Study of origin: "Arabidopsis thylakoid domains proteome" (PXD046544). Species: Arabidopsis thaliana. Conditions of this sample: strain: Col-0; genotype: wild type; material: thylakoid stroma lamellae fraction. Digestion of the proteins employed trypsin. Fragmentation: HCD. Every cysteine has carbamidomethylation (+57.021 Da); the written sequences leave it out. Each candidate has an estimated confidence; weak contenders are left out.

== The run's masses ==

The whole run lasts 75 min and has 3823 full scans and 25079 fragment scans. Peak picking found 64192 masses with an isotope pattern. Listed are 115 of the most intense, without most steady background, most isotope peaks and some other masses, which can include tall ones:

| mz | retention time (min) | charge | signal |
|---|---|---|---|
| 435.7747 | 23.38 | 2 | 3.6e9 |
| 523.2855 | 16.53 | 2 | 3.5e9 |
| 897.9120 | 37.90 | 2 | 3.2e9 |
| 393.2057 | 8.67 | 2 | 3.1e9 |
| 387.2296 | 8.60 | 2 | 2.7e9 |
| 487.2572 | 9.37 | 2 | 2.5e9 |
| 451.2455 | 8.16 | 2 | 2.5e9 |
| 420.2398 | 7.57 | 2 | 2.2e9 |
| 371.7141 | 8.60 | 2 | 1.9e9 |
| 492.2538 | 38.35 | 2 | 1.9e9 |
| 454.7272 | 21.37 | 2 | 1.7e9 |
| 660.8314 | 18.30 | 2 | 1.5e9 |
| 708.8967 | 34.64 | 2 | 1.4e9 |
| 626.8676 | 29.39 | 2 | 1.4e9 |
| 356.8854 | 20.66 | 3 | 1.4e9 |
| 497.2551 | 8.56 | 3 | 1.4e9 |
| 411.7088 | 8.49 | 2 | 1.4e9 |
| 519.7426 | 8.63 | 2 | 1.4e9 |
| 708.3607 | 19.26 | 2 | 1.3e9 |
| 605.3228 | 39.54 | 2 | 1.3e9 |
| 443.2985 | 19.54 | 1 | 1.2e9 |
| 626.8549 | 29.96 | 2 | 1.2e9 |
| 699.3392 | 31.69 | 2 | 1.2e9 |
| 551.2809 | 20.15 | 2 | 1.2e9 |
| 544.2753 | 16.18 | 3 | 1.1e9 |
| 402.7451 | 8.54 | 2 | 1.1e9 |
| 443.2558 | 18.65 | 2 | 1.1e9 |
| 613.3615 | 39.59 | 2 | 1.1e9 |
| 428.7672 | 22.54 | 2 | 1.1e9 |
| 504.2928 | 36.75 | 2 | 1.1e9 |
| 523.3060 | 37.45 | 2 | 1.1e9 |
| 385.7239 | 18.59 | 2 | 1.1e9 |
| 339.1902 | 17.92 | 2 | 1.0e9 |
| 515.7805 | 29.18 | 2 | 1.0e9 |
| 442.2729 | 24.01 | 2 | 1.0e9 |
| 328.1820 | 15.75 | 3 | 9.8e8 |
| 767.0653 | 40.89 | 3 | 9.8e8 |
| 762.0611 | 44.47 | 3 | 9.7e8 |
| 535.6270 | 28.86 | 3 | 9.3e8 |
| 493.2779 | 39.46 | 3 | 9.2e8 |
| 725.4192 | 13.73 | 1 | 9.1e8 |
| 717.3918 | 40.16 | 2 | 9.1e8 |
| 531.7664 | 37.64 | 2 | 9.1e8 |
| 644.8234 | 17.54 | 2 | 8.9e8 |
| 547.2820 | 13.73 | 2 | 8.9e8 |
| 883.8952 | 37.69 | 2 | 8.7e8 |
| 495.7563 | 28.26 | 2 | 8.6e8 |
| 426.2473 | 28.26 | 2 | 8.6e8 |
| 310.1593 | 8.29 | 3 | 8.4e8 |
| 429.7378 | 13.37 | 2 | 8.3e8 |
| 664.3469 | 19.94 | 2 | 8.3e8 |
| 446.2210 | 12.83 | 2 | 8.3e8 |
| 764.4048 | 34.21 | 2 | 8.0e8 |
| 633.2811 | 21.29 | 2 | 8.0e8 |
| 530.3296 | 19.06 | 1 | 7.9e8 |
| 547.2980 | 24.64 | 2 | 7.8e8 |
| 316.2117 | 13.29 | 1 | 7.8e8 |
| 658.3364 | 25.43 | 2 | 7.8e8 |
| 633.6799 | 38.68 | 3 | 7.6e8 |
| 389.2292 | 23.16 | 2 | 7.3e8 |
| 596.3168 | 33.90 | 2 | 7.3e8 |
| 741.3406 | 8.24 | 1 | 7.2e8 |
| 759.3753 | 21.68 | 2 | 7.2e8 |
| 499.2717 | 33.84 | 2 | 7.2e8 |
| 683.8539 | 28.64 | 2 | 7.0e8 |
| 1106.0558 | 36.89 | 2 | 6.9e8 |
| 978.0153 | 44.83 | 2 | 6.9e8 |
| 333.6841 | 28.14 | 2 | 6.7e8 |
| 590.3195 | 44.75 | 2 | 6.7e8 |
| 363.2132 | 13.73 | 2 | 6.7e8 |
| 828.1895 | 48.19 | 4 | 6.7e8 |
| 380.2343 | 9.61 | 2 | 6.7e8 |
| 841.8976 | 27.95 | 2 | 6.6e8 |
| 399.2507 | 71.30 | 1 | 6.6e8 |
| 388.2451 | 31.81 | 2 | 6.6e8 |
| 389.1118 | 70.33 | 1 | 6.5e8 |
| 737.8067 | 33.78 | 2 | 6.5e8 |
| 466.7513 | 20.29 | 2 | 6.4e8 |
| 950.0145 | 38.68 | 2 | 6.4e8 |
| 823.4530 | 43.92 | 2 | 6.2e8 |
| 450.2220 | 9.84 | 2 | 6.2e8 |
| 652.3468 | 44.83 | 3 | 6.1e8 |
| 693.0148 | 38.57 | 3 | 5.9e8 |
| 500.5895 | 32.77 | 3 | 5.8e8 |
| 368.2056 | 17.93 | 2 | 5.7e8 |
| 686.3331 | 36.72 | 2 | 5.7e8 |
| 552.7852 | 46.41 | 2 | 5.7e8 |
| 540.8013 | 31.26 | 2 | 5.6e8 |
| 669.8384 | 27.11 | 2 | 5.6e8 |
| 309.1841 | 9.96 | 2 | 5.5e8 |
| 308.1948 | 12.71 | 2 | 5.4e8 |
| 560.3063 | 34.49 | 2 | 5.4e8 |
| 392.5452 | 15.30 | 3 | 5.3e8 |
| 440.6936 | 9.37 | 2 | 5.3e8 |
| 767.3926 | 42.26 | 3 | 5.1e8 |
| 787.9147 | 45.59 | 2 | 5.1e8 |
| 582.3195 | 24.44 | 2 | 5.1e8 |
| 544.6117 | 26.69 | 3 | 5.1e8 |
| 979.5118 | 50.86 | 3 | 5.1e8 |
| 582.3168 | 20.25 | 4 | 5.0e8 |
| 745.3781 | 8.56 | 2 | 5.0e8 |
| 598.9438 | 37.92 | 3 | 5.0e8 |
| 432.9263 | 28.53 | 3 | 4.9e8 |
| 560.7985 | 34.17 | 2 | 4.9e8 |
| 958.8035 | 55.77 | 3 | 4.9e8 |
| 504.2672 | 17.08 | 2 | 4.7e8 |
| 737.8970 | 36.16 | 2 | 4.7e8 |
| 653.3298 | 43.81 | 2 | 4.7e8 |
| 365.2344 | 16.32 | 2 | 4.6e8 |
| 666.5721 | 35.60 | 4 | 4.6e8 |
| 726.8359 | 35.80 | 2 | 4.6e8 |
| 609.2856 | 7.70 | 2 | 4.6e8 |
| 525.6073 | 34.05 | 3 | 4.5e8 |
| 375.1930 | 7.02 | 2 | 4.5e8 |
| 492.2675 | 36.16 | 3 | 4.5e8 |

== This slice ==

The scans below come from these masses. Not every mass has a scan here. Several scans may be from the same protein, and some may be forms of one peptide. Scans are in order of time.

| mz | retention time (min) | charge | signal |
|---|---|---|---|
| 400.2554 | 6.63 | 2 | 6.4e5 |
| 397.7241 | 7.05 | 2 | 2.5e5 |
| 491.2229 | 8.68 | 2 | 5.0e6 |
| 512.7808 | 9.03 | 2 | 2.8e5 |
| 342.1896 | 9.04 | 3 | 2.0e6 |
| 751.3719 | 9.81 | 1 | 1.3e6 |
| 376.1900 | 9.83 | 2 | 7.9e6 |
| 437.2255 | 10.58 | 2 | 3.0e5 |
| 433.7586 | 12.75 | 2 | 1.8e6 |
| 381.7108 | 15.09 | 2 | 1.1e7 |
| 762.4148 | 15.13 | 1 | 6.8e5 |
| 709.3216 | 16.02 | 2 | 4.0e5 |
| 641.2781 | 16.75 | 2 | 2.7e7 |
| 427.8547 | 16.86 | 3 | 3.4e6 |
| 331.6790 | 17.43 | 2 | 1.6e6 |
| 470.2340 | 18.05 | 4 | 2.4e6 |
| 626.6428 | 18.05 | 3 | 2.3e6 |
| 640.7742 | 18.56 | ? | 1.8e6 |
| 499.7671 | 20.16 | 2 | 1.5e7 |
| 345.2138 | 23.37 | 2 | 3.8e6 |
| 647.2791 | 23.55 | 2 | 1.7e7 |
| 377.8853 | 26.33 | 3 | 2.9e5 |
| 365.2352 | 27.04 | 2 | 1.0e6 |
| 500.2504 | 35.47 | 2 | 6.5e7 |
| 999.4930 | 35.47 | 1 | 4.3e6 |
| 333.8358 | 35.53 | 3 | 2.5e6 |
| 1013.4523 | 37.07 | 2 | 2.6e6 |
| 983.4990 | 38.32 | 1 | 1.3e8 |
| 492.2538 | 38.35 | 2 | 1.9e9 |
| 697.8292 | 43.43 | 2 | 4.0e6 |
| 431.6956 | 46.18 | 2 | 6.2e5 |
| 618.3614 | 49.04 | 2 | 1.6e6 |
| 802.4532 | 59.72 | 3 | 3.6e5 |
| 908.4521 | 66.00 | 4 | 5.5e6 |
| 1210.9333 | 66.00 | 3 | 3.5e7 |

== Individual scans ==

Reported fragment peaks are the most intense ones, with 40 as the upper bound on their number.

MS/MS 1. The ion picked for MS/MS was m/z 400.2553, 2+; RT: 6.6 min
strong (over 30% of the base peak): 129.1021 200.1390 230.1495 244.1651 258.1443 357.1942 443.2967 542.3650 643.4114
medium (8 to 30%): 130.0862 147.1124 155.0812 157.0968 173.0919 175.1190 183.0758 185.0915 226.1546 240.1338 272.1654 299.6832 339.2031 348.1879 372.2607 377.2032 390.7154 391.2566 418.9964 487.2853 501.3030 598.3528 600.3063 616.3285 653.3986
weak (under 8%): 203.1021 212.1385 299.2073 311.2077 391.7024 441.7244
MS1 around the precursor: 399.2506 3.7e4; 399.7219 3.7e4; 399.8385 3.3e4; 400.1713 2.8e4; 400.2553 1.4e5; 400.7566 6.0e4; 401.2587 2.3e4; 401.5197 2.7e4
Potential peptides: {"K[Formyl]TVAKPK": 0.65, "[Formyl]-KTVAKPK": 0.25}
Localization is not certain.
Assigned peaks (first sequence): y1 = 147.1124; y2 = 244.1651; y3 = 372.2607; y4 = 443.2967; y5 = 542.3650; y6 = 643.4114; b2 = 258.1443; b6 = 653.3986; y1-NH3 = 130.0862; y2-H2O = 226.1546; b2-H2O = 240.1338; b3-H2O = 339.2031; a1 = 129.1021; a2 = 230.1495; int AK = 200.1390; int VAK = 299.2073

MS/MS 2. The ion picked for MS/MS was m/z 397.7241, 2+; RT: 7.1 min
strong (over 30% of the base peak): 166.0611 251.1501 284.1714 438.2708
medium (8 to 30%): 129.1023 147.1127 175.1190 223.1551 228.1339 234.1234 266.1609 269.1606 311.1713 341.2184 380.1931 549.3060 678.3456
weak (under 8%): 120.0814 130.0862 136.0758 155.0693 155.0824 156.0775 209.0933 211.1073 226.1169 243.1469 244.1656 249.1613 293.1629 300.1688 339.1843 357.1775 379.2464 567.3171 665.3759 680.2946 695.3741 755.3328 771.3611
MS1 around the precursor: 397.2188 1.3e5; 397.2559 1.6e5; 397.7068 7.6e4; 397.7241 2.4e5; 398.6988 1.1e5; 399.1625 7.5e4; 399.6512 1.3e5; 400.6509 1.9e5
Potential peptides: {"VQEPPPK": 0.99}
Assigned peaks: y1 = 147.1127; y2 = 244.1656; y3 = 341.2184; y4 = 438.2708; y5 = 567.3171; y6 = 695.3741; b2 = 228.1339; b3 = 357.1775; y1-H2O = 129.1023; y1-NH3 = 130.0862; y5-H2O = 549.3060; y6-NH3 = 678.3456; y6-H2O²⁺ = 339.1843; b2-NH3 = 211.1073

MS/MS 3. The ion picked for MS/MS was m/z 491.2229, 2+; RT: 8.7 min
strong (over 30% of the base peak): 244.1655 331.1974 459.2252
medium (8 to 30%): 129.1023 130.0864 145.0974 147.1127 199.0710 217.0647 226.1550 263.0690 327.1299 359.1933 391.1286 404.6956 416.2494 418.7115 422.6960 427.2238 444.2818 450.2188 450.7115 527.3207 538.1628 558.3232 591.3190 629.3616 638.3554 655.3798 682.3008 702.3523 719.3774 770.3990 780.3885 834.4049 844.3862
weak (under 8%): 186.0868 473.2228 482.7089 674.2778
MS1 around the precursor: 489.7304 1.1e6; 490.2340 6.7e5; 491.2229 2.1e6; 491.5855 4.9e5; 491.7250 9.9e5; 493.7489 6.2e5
Potential peptides: {"M[Oxidation]DQM[Oxidation]LSPK": 0.99}
Assigned peaks: y1 = 147.1127; y2 = 244.1655; y3 = 331.1974; y4 = 444.2818; y5 = 591.3190; y6 = 719.3774; y7 = 834.4049; b2 = 263.0690; b3 = 391.1286; b4 = 538.1628; y1-H2O = 129.1023; y1-NH3 = 130.0864; y2-H2O = 226.1550; y5-CH4SO = 527.3207; y6-CH4SO = 655.3798; y6-NH3 = 702.3523; y7-CH4SO = 770.3990; b2-CH4SO = 199.0710; b3-CH4SO = 327.1299; b6-CH4SO = 674.2778; precursor-CH4SO²⁺ = 459.2252; precursor-NH3²⁺ = 482.7089

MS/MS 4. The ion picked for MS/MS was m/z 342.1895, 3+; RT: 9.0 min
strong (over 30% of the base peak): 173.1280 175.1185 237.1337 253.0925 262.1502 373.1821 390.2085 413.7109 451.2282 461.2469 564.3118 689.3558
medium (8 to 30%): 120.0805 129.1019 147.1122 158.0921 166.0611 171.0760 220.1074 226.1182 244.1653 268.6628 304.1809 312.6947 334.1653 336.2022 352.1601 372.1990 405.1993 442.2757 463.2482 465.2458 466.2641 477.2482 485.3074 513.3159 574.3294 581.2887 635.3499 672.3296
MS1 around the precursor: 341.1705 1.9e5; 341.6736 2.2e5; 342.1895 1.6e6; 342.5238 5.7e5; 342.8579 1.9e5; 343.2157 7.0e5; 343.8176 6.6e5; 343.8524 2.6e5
Potential peptides: {"VVHDLAQSR": 0.99}
Assigned peaks: y1 = 175.1185; y2 = 262.1502; y3 = 390.2085; y4 = 461.2469; y5 = 574.3294; y6 = 689.3558; y7²⁺ = 413.7109; y8²⁺ = 463.2482; b3 = 336.2022; b4 = 451.2282; b4²⁺ = 226.1182; b5 = 564.3118; b6 = 635.3499; y1-NH3 = 158.0921; y3-H2O = 372.1990; y3-NH3 = 373.1821; y6-NH3 = 672.3296; y7-NH3²⁺ = 405.1993; int VH = 237.1337; int HD = 253.0925; int VHD = 352.1601; int VHDL = 465.2458

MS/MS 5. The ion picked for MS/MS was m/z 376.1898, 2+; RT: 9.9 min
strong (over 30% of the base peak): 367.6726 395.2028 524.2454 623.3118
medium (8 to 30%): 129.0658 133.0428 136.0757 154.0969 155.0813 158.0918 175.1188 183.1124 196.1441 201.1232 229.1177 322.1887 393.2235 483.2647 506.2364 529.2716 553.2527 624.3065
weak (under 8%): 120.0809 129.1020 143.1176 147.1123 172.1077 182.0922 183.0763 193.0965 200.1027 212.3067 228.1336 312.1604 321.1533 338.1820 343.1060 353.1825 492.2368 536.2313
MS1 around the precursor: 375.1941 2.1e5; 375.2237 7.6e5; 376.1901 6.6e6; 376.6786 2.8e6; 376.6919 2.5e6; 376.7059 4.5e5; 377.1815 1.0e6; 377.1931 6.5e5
Potential peptides: {"GAVEGYR": 0.99}
Assigned peaks: y1 = 175.1188; y2 = 338.1820; y3 = 395.2028; y4 = 524.2454; y5 = 623.3118; y5²⁺ = 312.1604; b2 = 129.0658; b3 = 228.1336; y1-NH3 = 158.0918; y2-NH3 = 321.1533; y4-H2O = 506.2364; precursor-NH3²⁺ = 367.6726; int VE-CO = 201.1232; int VE = 229.1177; imm. Y = 136.0757

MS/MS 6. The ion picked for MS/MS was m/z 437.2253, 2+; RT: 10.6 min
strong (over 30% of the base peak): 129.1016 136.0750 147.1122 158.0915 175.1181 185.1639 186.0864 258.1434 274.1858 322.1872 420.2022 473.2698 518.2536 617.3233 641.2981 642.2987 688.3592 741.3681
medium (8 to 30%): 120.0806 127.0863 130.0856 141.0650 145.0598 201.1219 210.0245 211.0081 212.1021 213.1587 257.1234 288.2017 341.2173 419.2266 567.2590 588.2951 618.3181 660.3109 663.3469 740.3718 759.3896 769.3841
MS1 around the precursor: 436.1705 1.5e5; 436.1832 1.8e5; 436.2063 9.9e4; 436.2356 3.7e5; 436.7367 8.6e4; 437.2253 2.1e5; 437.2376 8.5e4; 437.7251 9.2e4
Potential peptides: {"NAAVEDVR": 0.99}
Assigned peaks: y1 = 175.1181; y2 = 274.1858; y4 = 518.2536; y5 = 617.3233; y6 = 688.3592; y7 = 759.3896; b2 = 186.0864; b3 = 257.1234; a2 = 158.0915

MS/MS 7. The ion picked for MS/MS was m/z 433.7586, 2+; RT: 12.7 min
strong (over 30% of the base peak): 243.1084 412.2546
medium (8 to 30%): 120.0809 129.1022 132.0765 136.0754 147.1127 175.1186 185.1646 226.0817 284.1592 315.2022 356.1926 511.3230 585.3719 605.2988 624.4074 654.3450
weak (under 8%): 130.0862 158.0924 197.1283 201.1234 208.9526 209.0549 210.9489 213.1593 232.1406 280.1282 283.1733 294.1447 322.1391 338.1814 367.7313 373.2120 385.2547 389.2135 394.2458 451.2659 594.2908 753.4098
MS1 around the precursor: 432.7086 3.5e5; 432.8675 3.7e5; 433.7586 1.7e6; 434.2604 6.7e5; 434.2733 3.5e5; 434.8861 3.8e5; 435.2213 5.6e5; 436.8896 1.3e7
Potential peptides: {"NQIVPPAK": 0.99}
Assigned peaks: y1 = 147.1127; y3 = 315.2022; y4 = 412.2546; y5 = 511.3230; y6 = 624.4074; b2 = 243.1084; b3 = 356.1926; y1-H2O = 129.1022; y1-NH3 = 130.0862; y2-NH3 = 201.1234; y4-H2O = 394.2458; b2-NH3 = 226.0817; b3-H2O = 338.1814; int IV-CO = 185.1646; int VP = 197.1283; int IV = 213.1593

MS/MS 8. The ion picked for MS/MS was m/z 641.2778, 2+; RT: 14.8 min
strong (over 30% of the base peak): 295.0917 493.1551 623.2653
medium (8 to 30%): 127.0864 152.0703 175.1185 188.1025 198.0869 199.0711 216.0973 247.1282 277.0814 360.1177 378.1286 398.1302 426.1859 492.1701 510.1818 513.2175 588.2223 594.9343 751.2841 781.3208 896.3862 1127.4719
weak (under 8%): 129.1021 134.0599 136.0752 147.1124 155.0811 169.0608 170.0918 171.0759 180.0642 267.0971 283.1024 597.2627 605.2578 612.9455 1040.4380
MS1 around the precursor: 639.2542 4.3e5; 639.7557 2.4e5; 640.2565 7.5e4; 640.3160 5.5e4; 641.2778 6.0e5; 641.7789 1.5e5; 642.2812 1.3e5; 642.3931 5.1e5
Potential peptides: {"GPSGSPW[Oxidation]YGSDR": 0.35, "GPSGSP[Oxidation]WYGSDR": 0.05}
Localization is not certain.
Assigned peaks (first sequence): y1 = 175.1185; y5 = 597.2627; y7 = 896.3862; y9 = 1040.4380; y10 = 1127.4719; b2 = 155.0811; y6-H2O = 781.3208; a2 = 127.0864; imm. Y = 136.0752

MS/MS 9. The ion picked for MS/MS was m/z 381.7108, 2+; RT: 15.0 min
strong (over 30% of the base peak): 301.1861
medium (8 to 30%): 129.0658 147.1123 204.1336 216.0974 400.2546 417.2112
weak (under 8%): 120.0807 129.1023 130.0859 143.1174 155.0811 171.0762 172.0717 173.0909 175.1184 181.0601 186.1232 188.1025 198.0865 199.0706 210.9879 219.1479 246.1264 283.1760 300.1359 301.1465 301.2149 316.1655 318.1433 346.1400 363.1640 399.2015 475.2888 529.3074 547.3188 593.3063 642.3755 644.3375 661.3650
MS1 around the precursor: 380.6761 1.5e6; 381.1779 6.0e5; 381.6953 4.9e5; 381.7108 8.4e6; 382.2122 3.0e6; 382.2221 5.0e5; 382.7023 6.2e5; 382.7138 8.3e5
Potential peptides: {"TNFVPGK": 0.99}
Assigned peaks: y1 = 147.1123; y2 = 204.1336; y3 = 301.1861; y4 = 400.2546; y5 = 547.3188; y6 = 661.3650; b2 = 216.0974; b3 = 363.1640; y1-H2O = 129.1023; y1-NH3 = 130.0859; y2-H2O = 186.1232; y3-H2O = 283.1760; y6-NH3 = 644.3375; b2-H2O = 198.0865; b2-NH3 = 199.0706; b3-NH3 = 346.1400; a2 = 188.1025; int PG = 155.0811; imm. F = 120.0807

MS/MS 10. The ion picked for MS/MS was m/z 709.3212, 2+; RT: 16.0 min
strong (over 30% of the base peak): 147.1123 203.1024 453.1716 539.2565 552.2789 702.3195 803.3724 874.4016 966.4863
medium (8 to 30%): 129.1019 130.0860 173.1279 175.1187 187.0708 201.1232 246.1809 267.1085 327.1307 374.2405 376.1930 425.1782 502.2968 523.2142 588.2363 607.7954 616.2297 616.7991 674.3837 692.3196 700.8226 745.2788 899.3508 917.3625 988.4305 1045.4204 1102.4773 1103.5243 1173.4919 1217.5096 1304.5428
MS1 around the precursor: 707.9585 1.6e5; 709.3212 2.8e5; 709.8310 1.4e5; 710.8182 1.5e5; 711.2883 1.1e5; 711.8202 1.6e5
Potential peptides: {"LSDNNATYYSNR": 0.99}
Assigned peaks: y1 = 175.1187; y3 = 376.1930; y4 = 539.2565; y5 = 702.3195; y6 = 803.3724; y7 = 874.4016; y9 = 1102.4773; y10 = 1217.5096; y11 = 1304.5428; b2 = 201.1232; a2 = 173.1279

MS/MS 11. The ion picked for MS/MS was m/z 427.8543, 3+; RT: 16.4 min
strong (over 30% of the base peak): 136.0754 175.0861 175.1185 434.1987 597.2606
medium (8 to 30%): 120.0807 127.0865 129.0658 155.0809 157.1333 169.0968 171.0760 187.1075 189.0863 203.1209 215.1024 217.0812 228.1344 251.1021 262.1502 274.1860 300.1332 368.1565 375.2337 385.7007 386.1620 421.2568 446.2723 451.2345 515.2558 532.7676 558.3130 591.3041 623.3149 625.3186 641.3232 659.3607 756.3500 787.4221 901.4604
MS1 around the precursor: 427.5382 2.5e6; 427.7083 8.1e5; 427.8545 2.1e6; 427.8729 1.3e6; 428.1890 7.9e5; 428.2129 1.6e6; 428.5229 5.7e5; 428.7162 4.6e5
Potential peptides: {"GPSGSPW[Oxidation]YGSDR": 0.35, "GPSGSP[Oxidation]WYGSDR": 0.05}
Localization is not certain.
Assigned peaks (first sequence): y1 = 175.1185; y4 = 434.1987; y5 = 597.2606; b2 = 155.0809; b5 = 386.1620; b5-H2O = 368.1565; a2 = 127.0865; imm. Y = 136.0754

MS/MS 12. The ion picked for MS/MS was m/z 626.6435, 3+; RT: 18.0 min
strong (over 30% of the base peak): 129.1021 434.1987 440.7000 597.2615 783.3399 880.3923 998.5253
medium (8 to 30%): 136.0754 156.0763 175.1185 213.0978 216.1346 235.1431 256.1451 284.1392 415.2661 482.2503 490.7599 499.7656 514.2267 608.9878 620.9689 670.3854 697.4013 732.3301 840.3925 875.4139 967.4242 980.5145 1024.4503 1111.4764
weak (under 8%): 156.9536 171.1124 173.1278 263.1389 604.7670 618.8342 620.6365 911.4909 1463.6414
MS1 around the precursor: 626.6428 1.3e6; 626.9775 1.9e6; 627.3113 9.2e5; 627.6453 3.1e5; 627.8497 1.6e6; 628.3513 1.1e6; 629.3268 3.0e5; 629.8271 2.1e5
Potential peptides: {"KASKPTGPSGSPWYGSDR": 0.99}
Assigned peaks: y1 = 175.1185; y4 = 434.1987; y5 = 597.2615; y6 = 783.3399; y7 = 880.3923; y7²⁺ = 440.7000; y8 = 967.4242; y9 = 1024.4503; y10 = 1111.4764; y11²⁺ = 604.7670; y14 = 1463.6414; y14²⁺ = 732.3301; y17²⁺ = 875.4139; b4 = 415.2661; b7 = 670.3854; b10 = 911.4909; b11 = 998.5253; b11²⁺ = 499.7656; b11-H2O = 980.5145; b11-H2O²⁺ = 490.7599; precursor-H2O³⁺ = 620.6365; precursor-NH3³⁺ = 620.9689; int SK = 216.1346; int PW-CO = 256.1451; int PW = 284.1392; imm. Y = 136.0754

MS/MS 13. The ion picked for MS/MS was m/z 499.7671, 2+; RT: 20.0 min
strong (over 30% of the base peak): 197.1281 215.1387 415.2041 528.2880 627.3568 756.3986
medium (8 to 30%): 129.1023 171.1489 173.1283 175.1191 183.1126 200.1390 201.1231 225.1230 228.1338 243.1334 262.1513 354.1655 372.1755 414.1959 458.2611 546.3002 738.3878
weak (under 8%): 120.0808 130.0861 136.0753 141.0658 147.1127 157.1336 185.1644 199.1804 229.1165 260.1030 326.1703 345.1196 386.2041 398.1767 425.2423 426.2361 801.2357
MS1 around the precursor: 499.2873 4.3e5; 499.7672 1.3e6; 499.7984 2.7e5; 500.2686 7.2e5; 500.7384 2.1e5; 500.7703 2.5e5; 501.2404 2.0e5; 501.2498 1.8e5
Potential peptides: {"ELEVIH[Oxidation]SR": 0.90}
Assigned peaks: y1 = 175.1191; y2 = 262.1513; y3 = 415.2041; y4 = 528.2880; y5 = 627.3568; y6 = 756.3986; b2 = 243.1334; b3 = 372.1755; y3-NH3 = 398.1767; y6-H2O = 738.3878; y7-H2O²⁺ = 426.2361; b2-H2O = 225.1230; b3-H2O = 354.1655; a2 = 215.1387; int EV-CO = 201.1231; int EV = 229.1165

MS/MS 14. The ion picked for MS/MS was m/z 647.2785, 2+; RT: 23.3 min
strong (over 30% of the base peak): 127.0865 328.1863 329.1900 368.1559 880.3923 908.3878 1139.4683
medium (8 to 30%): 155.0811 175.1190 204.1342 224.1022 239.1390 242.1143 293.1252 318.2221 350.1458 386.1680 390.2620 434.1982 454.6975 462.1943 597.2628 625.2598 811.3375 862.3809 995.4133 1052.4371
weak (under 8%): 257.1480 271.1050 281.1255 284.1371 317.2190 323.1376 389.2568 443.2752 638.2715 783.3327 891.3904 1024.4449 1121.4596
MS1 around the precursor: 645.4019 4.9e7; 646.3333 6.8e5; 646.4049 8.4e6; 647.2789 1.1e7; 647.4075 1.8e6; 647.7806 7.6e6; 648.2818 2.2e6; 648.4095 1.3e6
Potential peptides: {"GPSGSPWYGS[Formyl]DR": 0.85}
Assigned peaks: y1 = 175.1190; y4 = 462.1943; y5 = 625.2598; y6 = 811.3375; y7 = 908.3878; y7²⁺ = 454.6975; y8 = 995.4133; y9 = 1052.4371; y10 = 1139.4683; b2 = 155.0811; b3 = 242.1143; b5 = 386.1680; y10-H2O = 1121.4596; b3-H2O = 224.1022; b4-H2O = 281.1255; b5-H2O = 368.1559; a2 = 127.0865; precursor-H2O²⁺ = 638.2715; int PW = 284.1371

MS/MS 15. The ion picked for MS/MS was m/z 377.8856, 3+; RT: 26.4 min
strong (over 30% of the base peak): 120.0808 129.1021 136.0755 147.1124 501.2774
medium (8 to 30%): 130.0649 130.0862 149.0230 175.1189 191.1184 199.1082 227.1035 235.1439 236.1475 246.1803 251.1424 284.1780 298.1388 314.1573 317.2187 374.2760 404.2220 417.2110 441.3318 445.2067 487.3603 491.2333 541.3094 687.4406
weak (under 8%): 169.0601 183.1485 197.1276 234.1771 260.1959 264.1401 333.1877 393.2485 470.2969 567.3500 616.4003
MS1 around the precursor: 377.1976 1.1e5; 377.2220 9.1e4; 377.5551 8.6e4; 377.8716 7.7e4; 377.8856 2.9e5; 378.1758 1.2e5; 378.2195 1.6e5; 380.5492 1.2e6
Potential peptides: {"PEAFAELKVK": 0.99}
Assigned peaks: y1 = 147.1124; y2 = 246.1803; y3 = 374.2760; y4 = 487.3603; y5 = 616.4003; y6 = 687.4406; b2 = 227.1035; b3 = 298.1388; b4 = 445.2067; y1-H2O = 129.1021; y1-NH3 = 130.0862; a2 = 199.1082; a4 = 417.2110; int ELKV = 470.2969; imm. F = 120.0808

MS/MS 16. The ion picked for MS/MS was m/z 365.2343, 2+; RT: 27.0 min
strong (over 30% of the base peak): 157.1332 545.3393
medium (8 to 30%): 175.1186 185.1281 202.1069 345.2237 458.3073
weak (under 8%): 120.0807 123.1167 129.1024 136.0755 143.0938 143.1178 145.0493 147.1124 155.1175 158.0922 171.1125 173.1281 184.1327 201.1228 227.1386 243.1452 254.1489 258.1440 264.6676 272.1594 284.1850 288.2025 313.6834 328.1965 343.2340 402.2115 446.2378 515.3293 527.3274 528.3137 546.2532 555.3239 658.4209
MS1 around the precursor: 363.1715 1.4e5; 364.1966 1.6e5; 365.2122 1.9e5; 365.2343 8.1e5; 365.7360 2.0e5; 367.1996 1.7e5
Potential peptides: {"ALSLGIR": 0.95}
Assigned peaks: y1 = 175.1186; y2 = 288.2025; y3 = 345.2237; y4 = 458.3073; y5 = 545.3393; y6 = 658.4209; b2 = 185.1281; b3 = 272.1594; y1-NH3 = 158.0922; y3-NH3 = 328.1965; y5-H2O = 527.3274; y5-NH3 = 528.3137; b3-H2O = 254.1489; a2 = 157.1332; int LG-CO = 143.1178; int LG = 171.1125; int LS-CO = 173.1281; int LS = 201.1228; int SLG = 258.1440

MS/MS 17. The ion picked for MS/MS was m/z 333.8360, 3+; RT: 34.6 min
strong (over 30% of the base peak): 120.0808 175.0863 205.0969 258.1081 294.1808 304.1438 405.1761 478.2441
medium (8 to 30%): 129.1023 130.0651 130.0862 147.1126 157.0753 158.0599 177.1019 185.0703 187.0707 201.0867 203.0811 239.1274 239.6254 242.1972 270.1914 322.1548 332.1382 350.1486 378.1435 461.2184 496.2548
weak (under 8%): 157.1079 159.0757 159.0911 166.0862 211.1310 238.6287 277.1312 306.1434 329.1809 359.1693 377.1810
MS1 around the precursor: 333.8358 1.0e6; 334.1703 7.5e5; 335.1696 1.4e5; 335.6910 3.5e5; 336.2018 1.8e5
Potential peptides: {"FGEAVW[Oxidation]FK": 0.90}
Assigned peaks: y1 = 147.1126; y2 = 294.1808; y3 = 496.2548; b2 = 205.0969; b4 = 405.1761; y1-H2O = 129.1023; y1-NH3 = 130.0862; y3-H2O = 478.2441; a2 = 177.1019; a3 = 306.1434; a4 = 377.1810; int GEA = 258.1081; imm. F = 120.0808; imm. W = 159.0911

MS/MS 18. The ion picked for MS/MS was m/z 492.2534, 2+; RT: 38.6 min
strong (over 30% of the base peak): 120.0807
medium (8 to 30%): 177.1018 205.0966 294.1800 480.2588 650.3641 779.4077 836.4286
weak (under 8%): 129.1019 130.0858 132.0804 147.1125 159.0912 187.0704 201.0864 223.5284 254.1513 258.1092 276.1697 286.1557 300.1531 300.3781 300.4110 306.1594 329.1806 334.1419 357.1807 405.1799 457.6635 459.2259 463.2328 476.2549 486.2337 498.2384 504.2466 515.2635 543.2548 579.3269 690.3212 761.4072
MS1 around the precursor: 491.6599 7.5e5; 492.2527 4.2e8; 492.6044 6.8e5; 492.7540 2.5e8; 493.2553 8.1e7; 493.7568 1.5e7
Relative to scan 17, this peptide measures about 15.99 Da lighter. The peaks in common include scan 17's b2, b4, y1 and y2. Moved by the same mass: that scan's y3 to 480.2588.
Potential peptides: {"FGEAVWFK": 0.99}
Assigned peaks: y1 = 147.1125; y2 = 294.1800; y3 = 480.2588; y4 = 579.3269; y5 = 650.3641; y6 = 779.4077; y7 = 836.4286; b2 = 205.0966; b3 = 334.1419; b4 = 405.1799; b5 = 504.2466; b6 = 690.3212; y1-H2O = 129.1019; y1-NH3 = 130.0858; y2-H2O = 276.1697; y3-NH3 = 463.2328; b5-H2O = 486.2337; a2 = 177.1018; int GE = 187.0704; int EA = 201.0864; int GEA = 258.1092; int VW = 286.1557; int EAV = 300.1531; imm. F = 120.0807; imm. W = 159.0912

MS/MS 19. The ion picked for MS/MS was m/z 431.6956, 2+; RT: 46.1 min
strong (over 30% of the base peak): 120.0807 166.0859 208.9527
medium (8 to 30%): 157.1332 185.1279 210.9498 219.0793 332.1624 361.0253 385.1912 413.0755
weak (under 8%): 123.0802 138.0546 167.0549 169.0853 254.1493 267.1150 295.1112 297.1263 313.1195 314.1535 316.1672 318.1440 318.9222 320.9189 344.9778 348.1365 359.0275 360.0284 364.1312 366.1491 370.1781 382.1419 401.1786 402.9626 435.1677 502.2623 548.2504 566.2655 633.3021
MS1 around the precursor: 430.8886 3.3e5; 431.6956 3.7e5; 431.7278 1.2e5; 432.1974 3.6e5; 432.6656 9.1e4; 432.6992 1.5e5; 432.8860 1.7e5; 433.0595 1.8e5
Potential peptides: {"LAM[Oxidation]FSMF": 0.95}
Assigned peaks: y1 = 166.0859; y2 = 297.1263; b2 = 185.1279; b3 = 332.1624; b5 = 566.2655; y3-H2O = 366.1491; b3-H2O = 314.1535; b5-CH4SO = 502.2623; b5-H2O = 548.2504; b6-CH4SO = 633.3021; a2 = 157.1332; int AM[Oxidation] = 219.0793; int M[Oxidation]F-CO = 267.1150; int M[Oxidation]F = 295.1112; int M[Oxidation]FS-H2O = 364.1312; int M[Oxidation]FS = 382.1419; imm. F = 120.0807

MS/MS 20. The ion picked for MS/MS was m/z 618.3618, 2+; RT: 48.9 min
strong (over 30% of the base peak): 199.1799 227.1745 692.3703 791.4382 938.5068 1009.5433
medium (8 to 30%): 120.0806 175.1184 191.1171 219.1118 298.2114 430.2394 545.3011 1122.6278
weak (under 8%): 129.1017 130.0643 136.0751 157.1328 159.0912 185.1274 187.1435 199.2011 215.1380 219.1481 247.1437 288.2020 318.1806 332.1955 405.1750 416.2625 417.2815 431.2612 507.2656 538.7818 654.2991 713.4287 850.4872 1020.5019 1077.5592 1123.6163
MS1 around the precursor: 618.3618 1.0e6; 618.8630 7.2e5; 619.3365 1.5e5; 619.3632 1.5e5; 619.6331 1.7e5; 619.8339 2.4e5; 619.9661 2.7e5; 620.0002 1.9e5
Potential peptides: {"ILAFVFEQIR": 0.99}
Assigned peaks: y1 = 175.1184; y2 = 288.2020; y3 = 416.2625; y4 = 545.3011; y5 = 692.3703; y6 = 791.4382; y7 = 938.5068; y8 = 1009.5433; y9 = 1122.6278; b2 = 227.1745; b3 = 298.2114; a2 = 199.1799; int LA-CO = 157.1328; int LA = 185.1274; int AF-CO = 191.1171; int AF = 219.1118; int FV-CO = 219.1481; int FV = 247.1437; int AFV = 318.1806; int LAF = 332.1955; int FEQ = 405.1750; int LAFV = 431.2612; imm. F = 120.0806

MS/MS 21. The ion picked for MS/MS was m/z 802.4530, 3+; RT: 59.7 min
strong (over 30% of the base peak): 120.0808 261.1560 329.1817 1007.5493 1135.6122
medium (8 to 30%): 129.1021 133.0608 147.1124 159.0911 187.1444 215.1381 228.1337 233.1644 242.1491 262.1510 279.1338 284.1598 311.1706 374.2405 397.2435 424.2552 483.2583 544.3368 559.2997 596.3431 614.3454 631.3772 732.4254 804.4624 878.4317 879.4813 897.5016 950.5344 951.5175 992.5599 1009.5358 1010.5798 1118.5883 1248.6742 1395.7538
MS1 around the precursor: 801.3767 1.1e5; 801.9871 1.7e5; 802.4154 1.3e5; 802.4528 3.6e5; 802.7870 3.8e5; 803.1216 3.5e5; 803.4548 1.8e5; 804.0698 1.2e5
Potential peptides: {"LNTITAPSVIFIQGFATSGLLNK": 0.99}
Assigned peaks: y1 = 147.1124; y2 = 261.1560; y3 = 374.2405; y5 = 544.3368; y6 = 631.3772; y7 = 732.4254; y9 = 950.5344; y10 = 1007.5493; y11 = 1135.6122; y12 = 1248.6742; y13 = 1395.7538; y15²⁺ = 804.4624; b2 = 228.1337; b3 = 329.1817; b6 = 614.3454; b9 = 897.5016; b10 = 1010.5798; y1-H2O = 129.1021; y11-NH3 = 1118.5883; y11-H2O²⁺ = 559.2997; b3-H2O = 311.1706; b4-H2O = 424.2552; b6-H2O = 596.3431; b9-H2O = 879.4813; b10-H2O = 992.5599; int TI-CO = 187.1444; int TI = 215.1381; int IQ = 242.1491; int PSV = 284.1598; int PSVI = 397.2435; imm. F = 120.0808

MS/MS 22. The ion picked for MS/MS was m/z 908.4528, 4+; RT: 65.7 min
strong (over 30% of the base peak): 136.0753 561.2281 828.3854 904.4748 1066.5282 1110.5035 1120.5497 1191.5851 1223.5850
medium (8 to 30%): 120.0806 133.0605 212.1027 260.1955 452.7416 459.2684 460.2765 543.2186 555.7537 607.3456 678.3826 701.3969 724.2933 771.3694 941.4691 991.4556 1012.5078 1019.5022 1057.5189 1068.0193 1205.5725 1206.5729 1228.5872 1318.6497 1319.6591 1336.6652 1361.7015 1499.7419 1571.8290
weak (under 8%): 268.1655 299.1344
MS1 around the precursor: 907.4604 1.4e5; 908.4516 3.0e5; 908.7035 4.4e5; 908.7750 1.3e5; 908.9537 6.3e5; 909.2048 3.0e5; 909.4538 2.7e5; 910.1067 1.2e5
Potential peptides: {"VAGNGPLGEAEDLLYPGGSFDPLGLATDPEAFAELK": 0.90}
Assigned peaks: y2 = 260.1955; y4 = 460.2765; y5 = 607.3456; y6 = 678.3826; y8 = 904.4748; y8²⁺ = 452.7416; y9 = 1019.5022; y10 = 1120.5497; y11 = 1191.5851; y13 = 1361.7015; y15 = 1571.8290; y21²⁺ = 1066.5282; y25²⁺ = 1318.6497; b12 = 1110.5035; b13 = 1223.5850; b14 = 1336.6652; b15 = 1499.7419; y21-H2O²⁺ = 1057.5189; b13-H2O = 1205.5725; b13-NH3 = 1206.5729; b14-NH3 = 1319.6591; int PGG = 212.1027; int GPL = 268.1655; int PGGS = 299.1344; int PGGSFD = 561.2281; imm. F = 120.0806; imm. Y = 136.0753

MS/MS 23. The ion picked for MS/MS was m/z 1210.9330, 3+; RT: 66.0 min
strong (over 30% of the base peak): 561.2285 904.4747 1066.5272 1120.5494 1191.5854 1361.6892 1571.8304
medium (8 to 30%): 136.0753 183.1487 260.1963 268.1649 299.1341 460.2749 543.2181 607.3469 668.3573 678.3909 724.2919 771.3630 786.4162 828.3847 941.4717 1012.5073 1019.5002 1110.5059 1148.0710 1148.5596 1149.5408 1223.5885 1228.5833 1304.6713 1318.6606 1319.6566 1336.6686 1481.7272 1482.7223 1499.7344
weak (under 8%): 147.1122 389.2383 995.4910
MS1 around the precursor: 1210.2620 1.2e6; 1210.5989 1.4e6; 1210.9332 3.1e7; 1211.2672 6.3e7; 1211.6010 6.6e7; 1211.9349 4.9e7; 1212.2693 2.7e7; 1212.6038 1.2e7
The same neutral mass as scan 22, at another charge and at about the same time. The peaks in common include scan 22's y8, y9, y10, y11, y13, y15, y21²⁺ and y25²⁺.
Potential peptides: {"VAGNGPLGEAEDLLYPGGSFDPLGLATDPEAFAELK": 0.99}
Assigned peaks: y1 = 147.1122; y2 = 260.1963; y3 = 389.2383; y4 = 460.2749; y5 = 607.3469; y8 = 904.4747; y9 = 1019.5002; y10 = 1120.5494; y11 = 1191.5854; y12 = 1304.6713; y13 = 1361.6892; y15 = 1571.8304; y15²⁺ = 786.4162; y21²⁺ = 1066.5272; y22²⁺ = 1148.0710; y25²⁺ = 1318.6606; b12 = 1110.5059; b13 = 1223.5885; b14 = 1336.6686; b15 = 1499.7344; b14-NH3 = 1319.6566; b15-H2O = 1481.7272; b15-NH3 = 1482.7223; int GPL = 268.1649; int PGGS = 299.1341; int PGGSFD = 561.2285; imm. Y = 136.0753

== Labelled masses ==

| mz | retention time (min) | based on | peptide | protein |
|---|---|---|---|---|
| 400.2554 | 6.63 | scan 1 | K[Formyl]TVAKPK (site uncertain) | LHCB1.1 (or a close relative) |
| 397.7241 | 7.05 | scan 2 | VQEPPPK | IF3-4 |
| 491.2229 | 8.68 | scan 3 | M[Oxidation]DQM[Oxidation]LSPK | HPP transmembrane region domain-containing protein (Q8LAK4) |
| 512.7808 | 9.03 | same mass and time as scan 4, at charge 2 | VVHDLAQSR | TIC110 |
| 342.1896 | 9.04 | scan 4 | VVHDLAQSR | TIC110 |
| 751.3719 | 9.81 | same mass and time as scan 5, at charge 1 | GAVEGYR | LHCB1.1 (or a close relative) |
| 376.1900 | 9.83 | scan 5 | GAVEGYR | LHCB1.1 (or a close relative) |
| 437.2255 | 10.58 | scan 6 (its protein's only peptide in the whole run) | NAAVEDVR | hypothetical protein (A0A7G2EZJ7) (rests on one peptide) |
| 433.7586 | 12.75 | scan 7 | NQIVPPAK | hypothetical protein (A0A7G2DXL7) |
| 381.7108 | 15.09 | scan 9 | TNFVPGK | LHCB1.1 (or a close relative) |
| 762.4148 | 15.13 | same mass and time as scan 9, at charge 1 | TNFVPGK | LHCB1.1 (or a close relative) |
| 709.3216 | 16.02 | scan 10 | LSDNNATYYSNR | OEP64 |
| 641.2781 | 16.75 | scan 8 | GPSGSPW[Oxidation]YGSDR (only a guess) | LHCB1.1 (or a close relative), if the peptide is right |
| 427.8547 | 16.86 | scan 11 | GPSGSPW[Oxidation]YGSDR (only a guess) | LHCB1.1 (or a close relative), if the peptide is right |
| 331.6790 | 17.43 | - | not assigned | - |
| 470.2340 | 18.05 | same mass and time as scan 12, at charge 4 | KASKPTGPSGSPWYGSDR | a variant or close relative of LHCB1.1 |
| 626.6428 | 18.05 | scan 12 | KASKPTGPSGSPWYGSDR | a variant or close relative of LHCB1.1 |
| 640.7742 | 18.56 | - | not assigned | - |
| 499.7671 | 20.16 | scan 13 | ELEVIH[Oxidation]SR | LHCB1.1 (or a close relative) |
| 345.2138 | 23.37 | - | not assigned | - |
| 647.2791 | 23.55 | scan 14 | GPSGSPWYGS[Formyl]DR | LHCB1.1 (or a close relative) |
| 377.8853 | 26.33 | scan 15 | PEAFAELKVK | LHCB1.1 (or a close relative) |
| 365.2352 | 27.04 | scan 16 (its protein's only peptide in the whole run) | ALSLGIR | ATP6-2 (or a close relative) (rests on one peptide) |
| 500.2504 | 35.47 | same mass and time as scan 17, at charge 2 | FGEAVW[Oxidation]FK | LHCB1.1 (or a close relative) |
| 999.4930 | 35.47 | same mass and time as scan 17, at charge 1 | FGEAVW[Oxidation]FK | LHCB1.1 (or a close relative) |
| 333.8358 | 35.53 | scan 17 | FGEAVW[Oxidation]FK | LHCB1.1 (or a close relative) |
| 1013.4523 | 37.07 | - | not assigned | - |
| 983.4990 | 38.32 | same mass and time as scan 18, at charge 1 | FGEAVWFK | LHCB1.1 (or a close relative) |
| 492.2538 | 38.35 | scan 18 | FGEAVWFK | LHCB1.1 (or a close relative) |
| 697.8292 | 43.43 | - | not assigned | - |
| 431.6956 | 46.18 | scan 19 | LAM[Oxidation]FSMF | LHCB1.1 (or a close relative) |
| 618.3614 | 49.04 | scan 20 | ILAFVFEQIR | hypothetical protein (A0A7G2DXL7) |
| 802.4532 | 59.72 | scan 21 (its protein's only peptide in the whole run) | LNTITAPSVIFIQGFATSGLLNK | ccsA (rests on one peptide) |
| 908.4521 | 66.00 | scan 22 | VAGNGPLGEAEDLLYPGGSFDPLGLATDPEAFAELK | LHCB1.1 (or a close relative) |
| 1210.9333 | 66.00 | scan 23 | VAGNGPLGEAEDLLYPGGSFDPLGLATDPEAFAELK | LHCB1.1 (or a close relative) |

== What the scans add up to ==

- Scans 1, 5, 9, 12, 13, 14, 15, 17, 18, 19, 22 and 23: 10 peptides of Chlorophyll a-b binding protein 2, chloroplastic (LHCB1.1, P0CJ48) or of its close relatives. Scans 8 and 11 may belong here too.
- Scans 7 and 20: 2 peptides of hypothetical protein (AT9943_LOCUS1560, A0A7G2DXL7). These scans cover residues 35-42 and 157-166 of its 423 residues.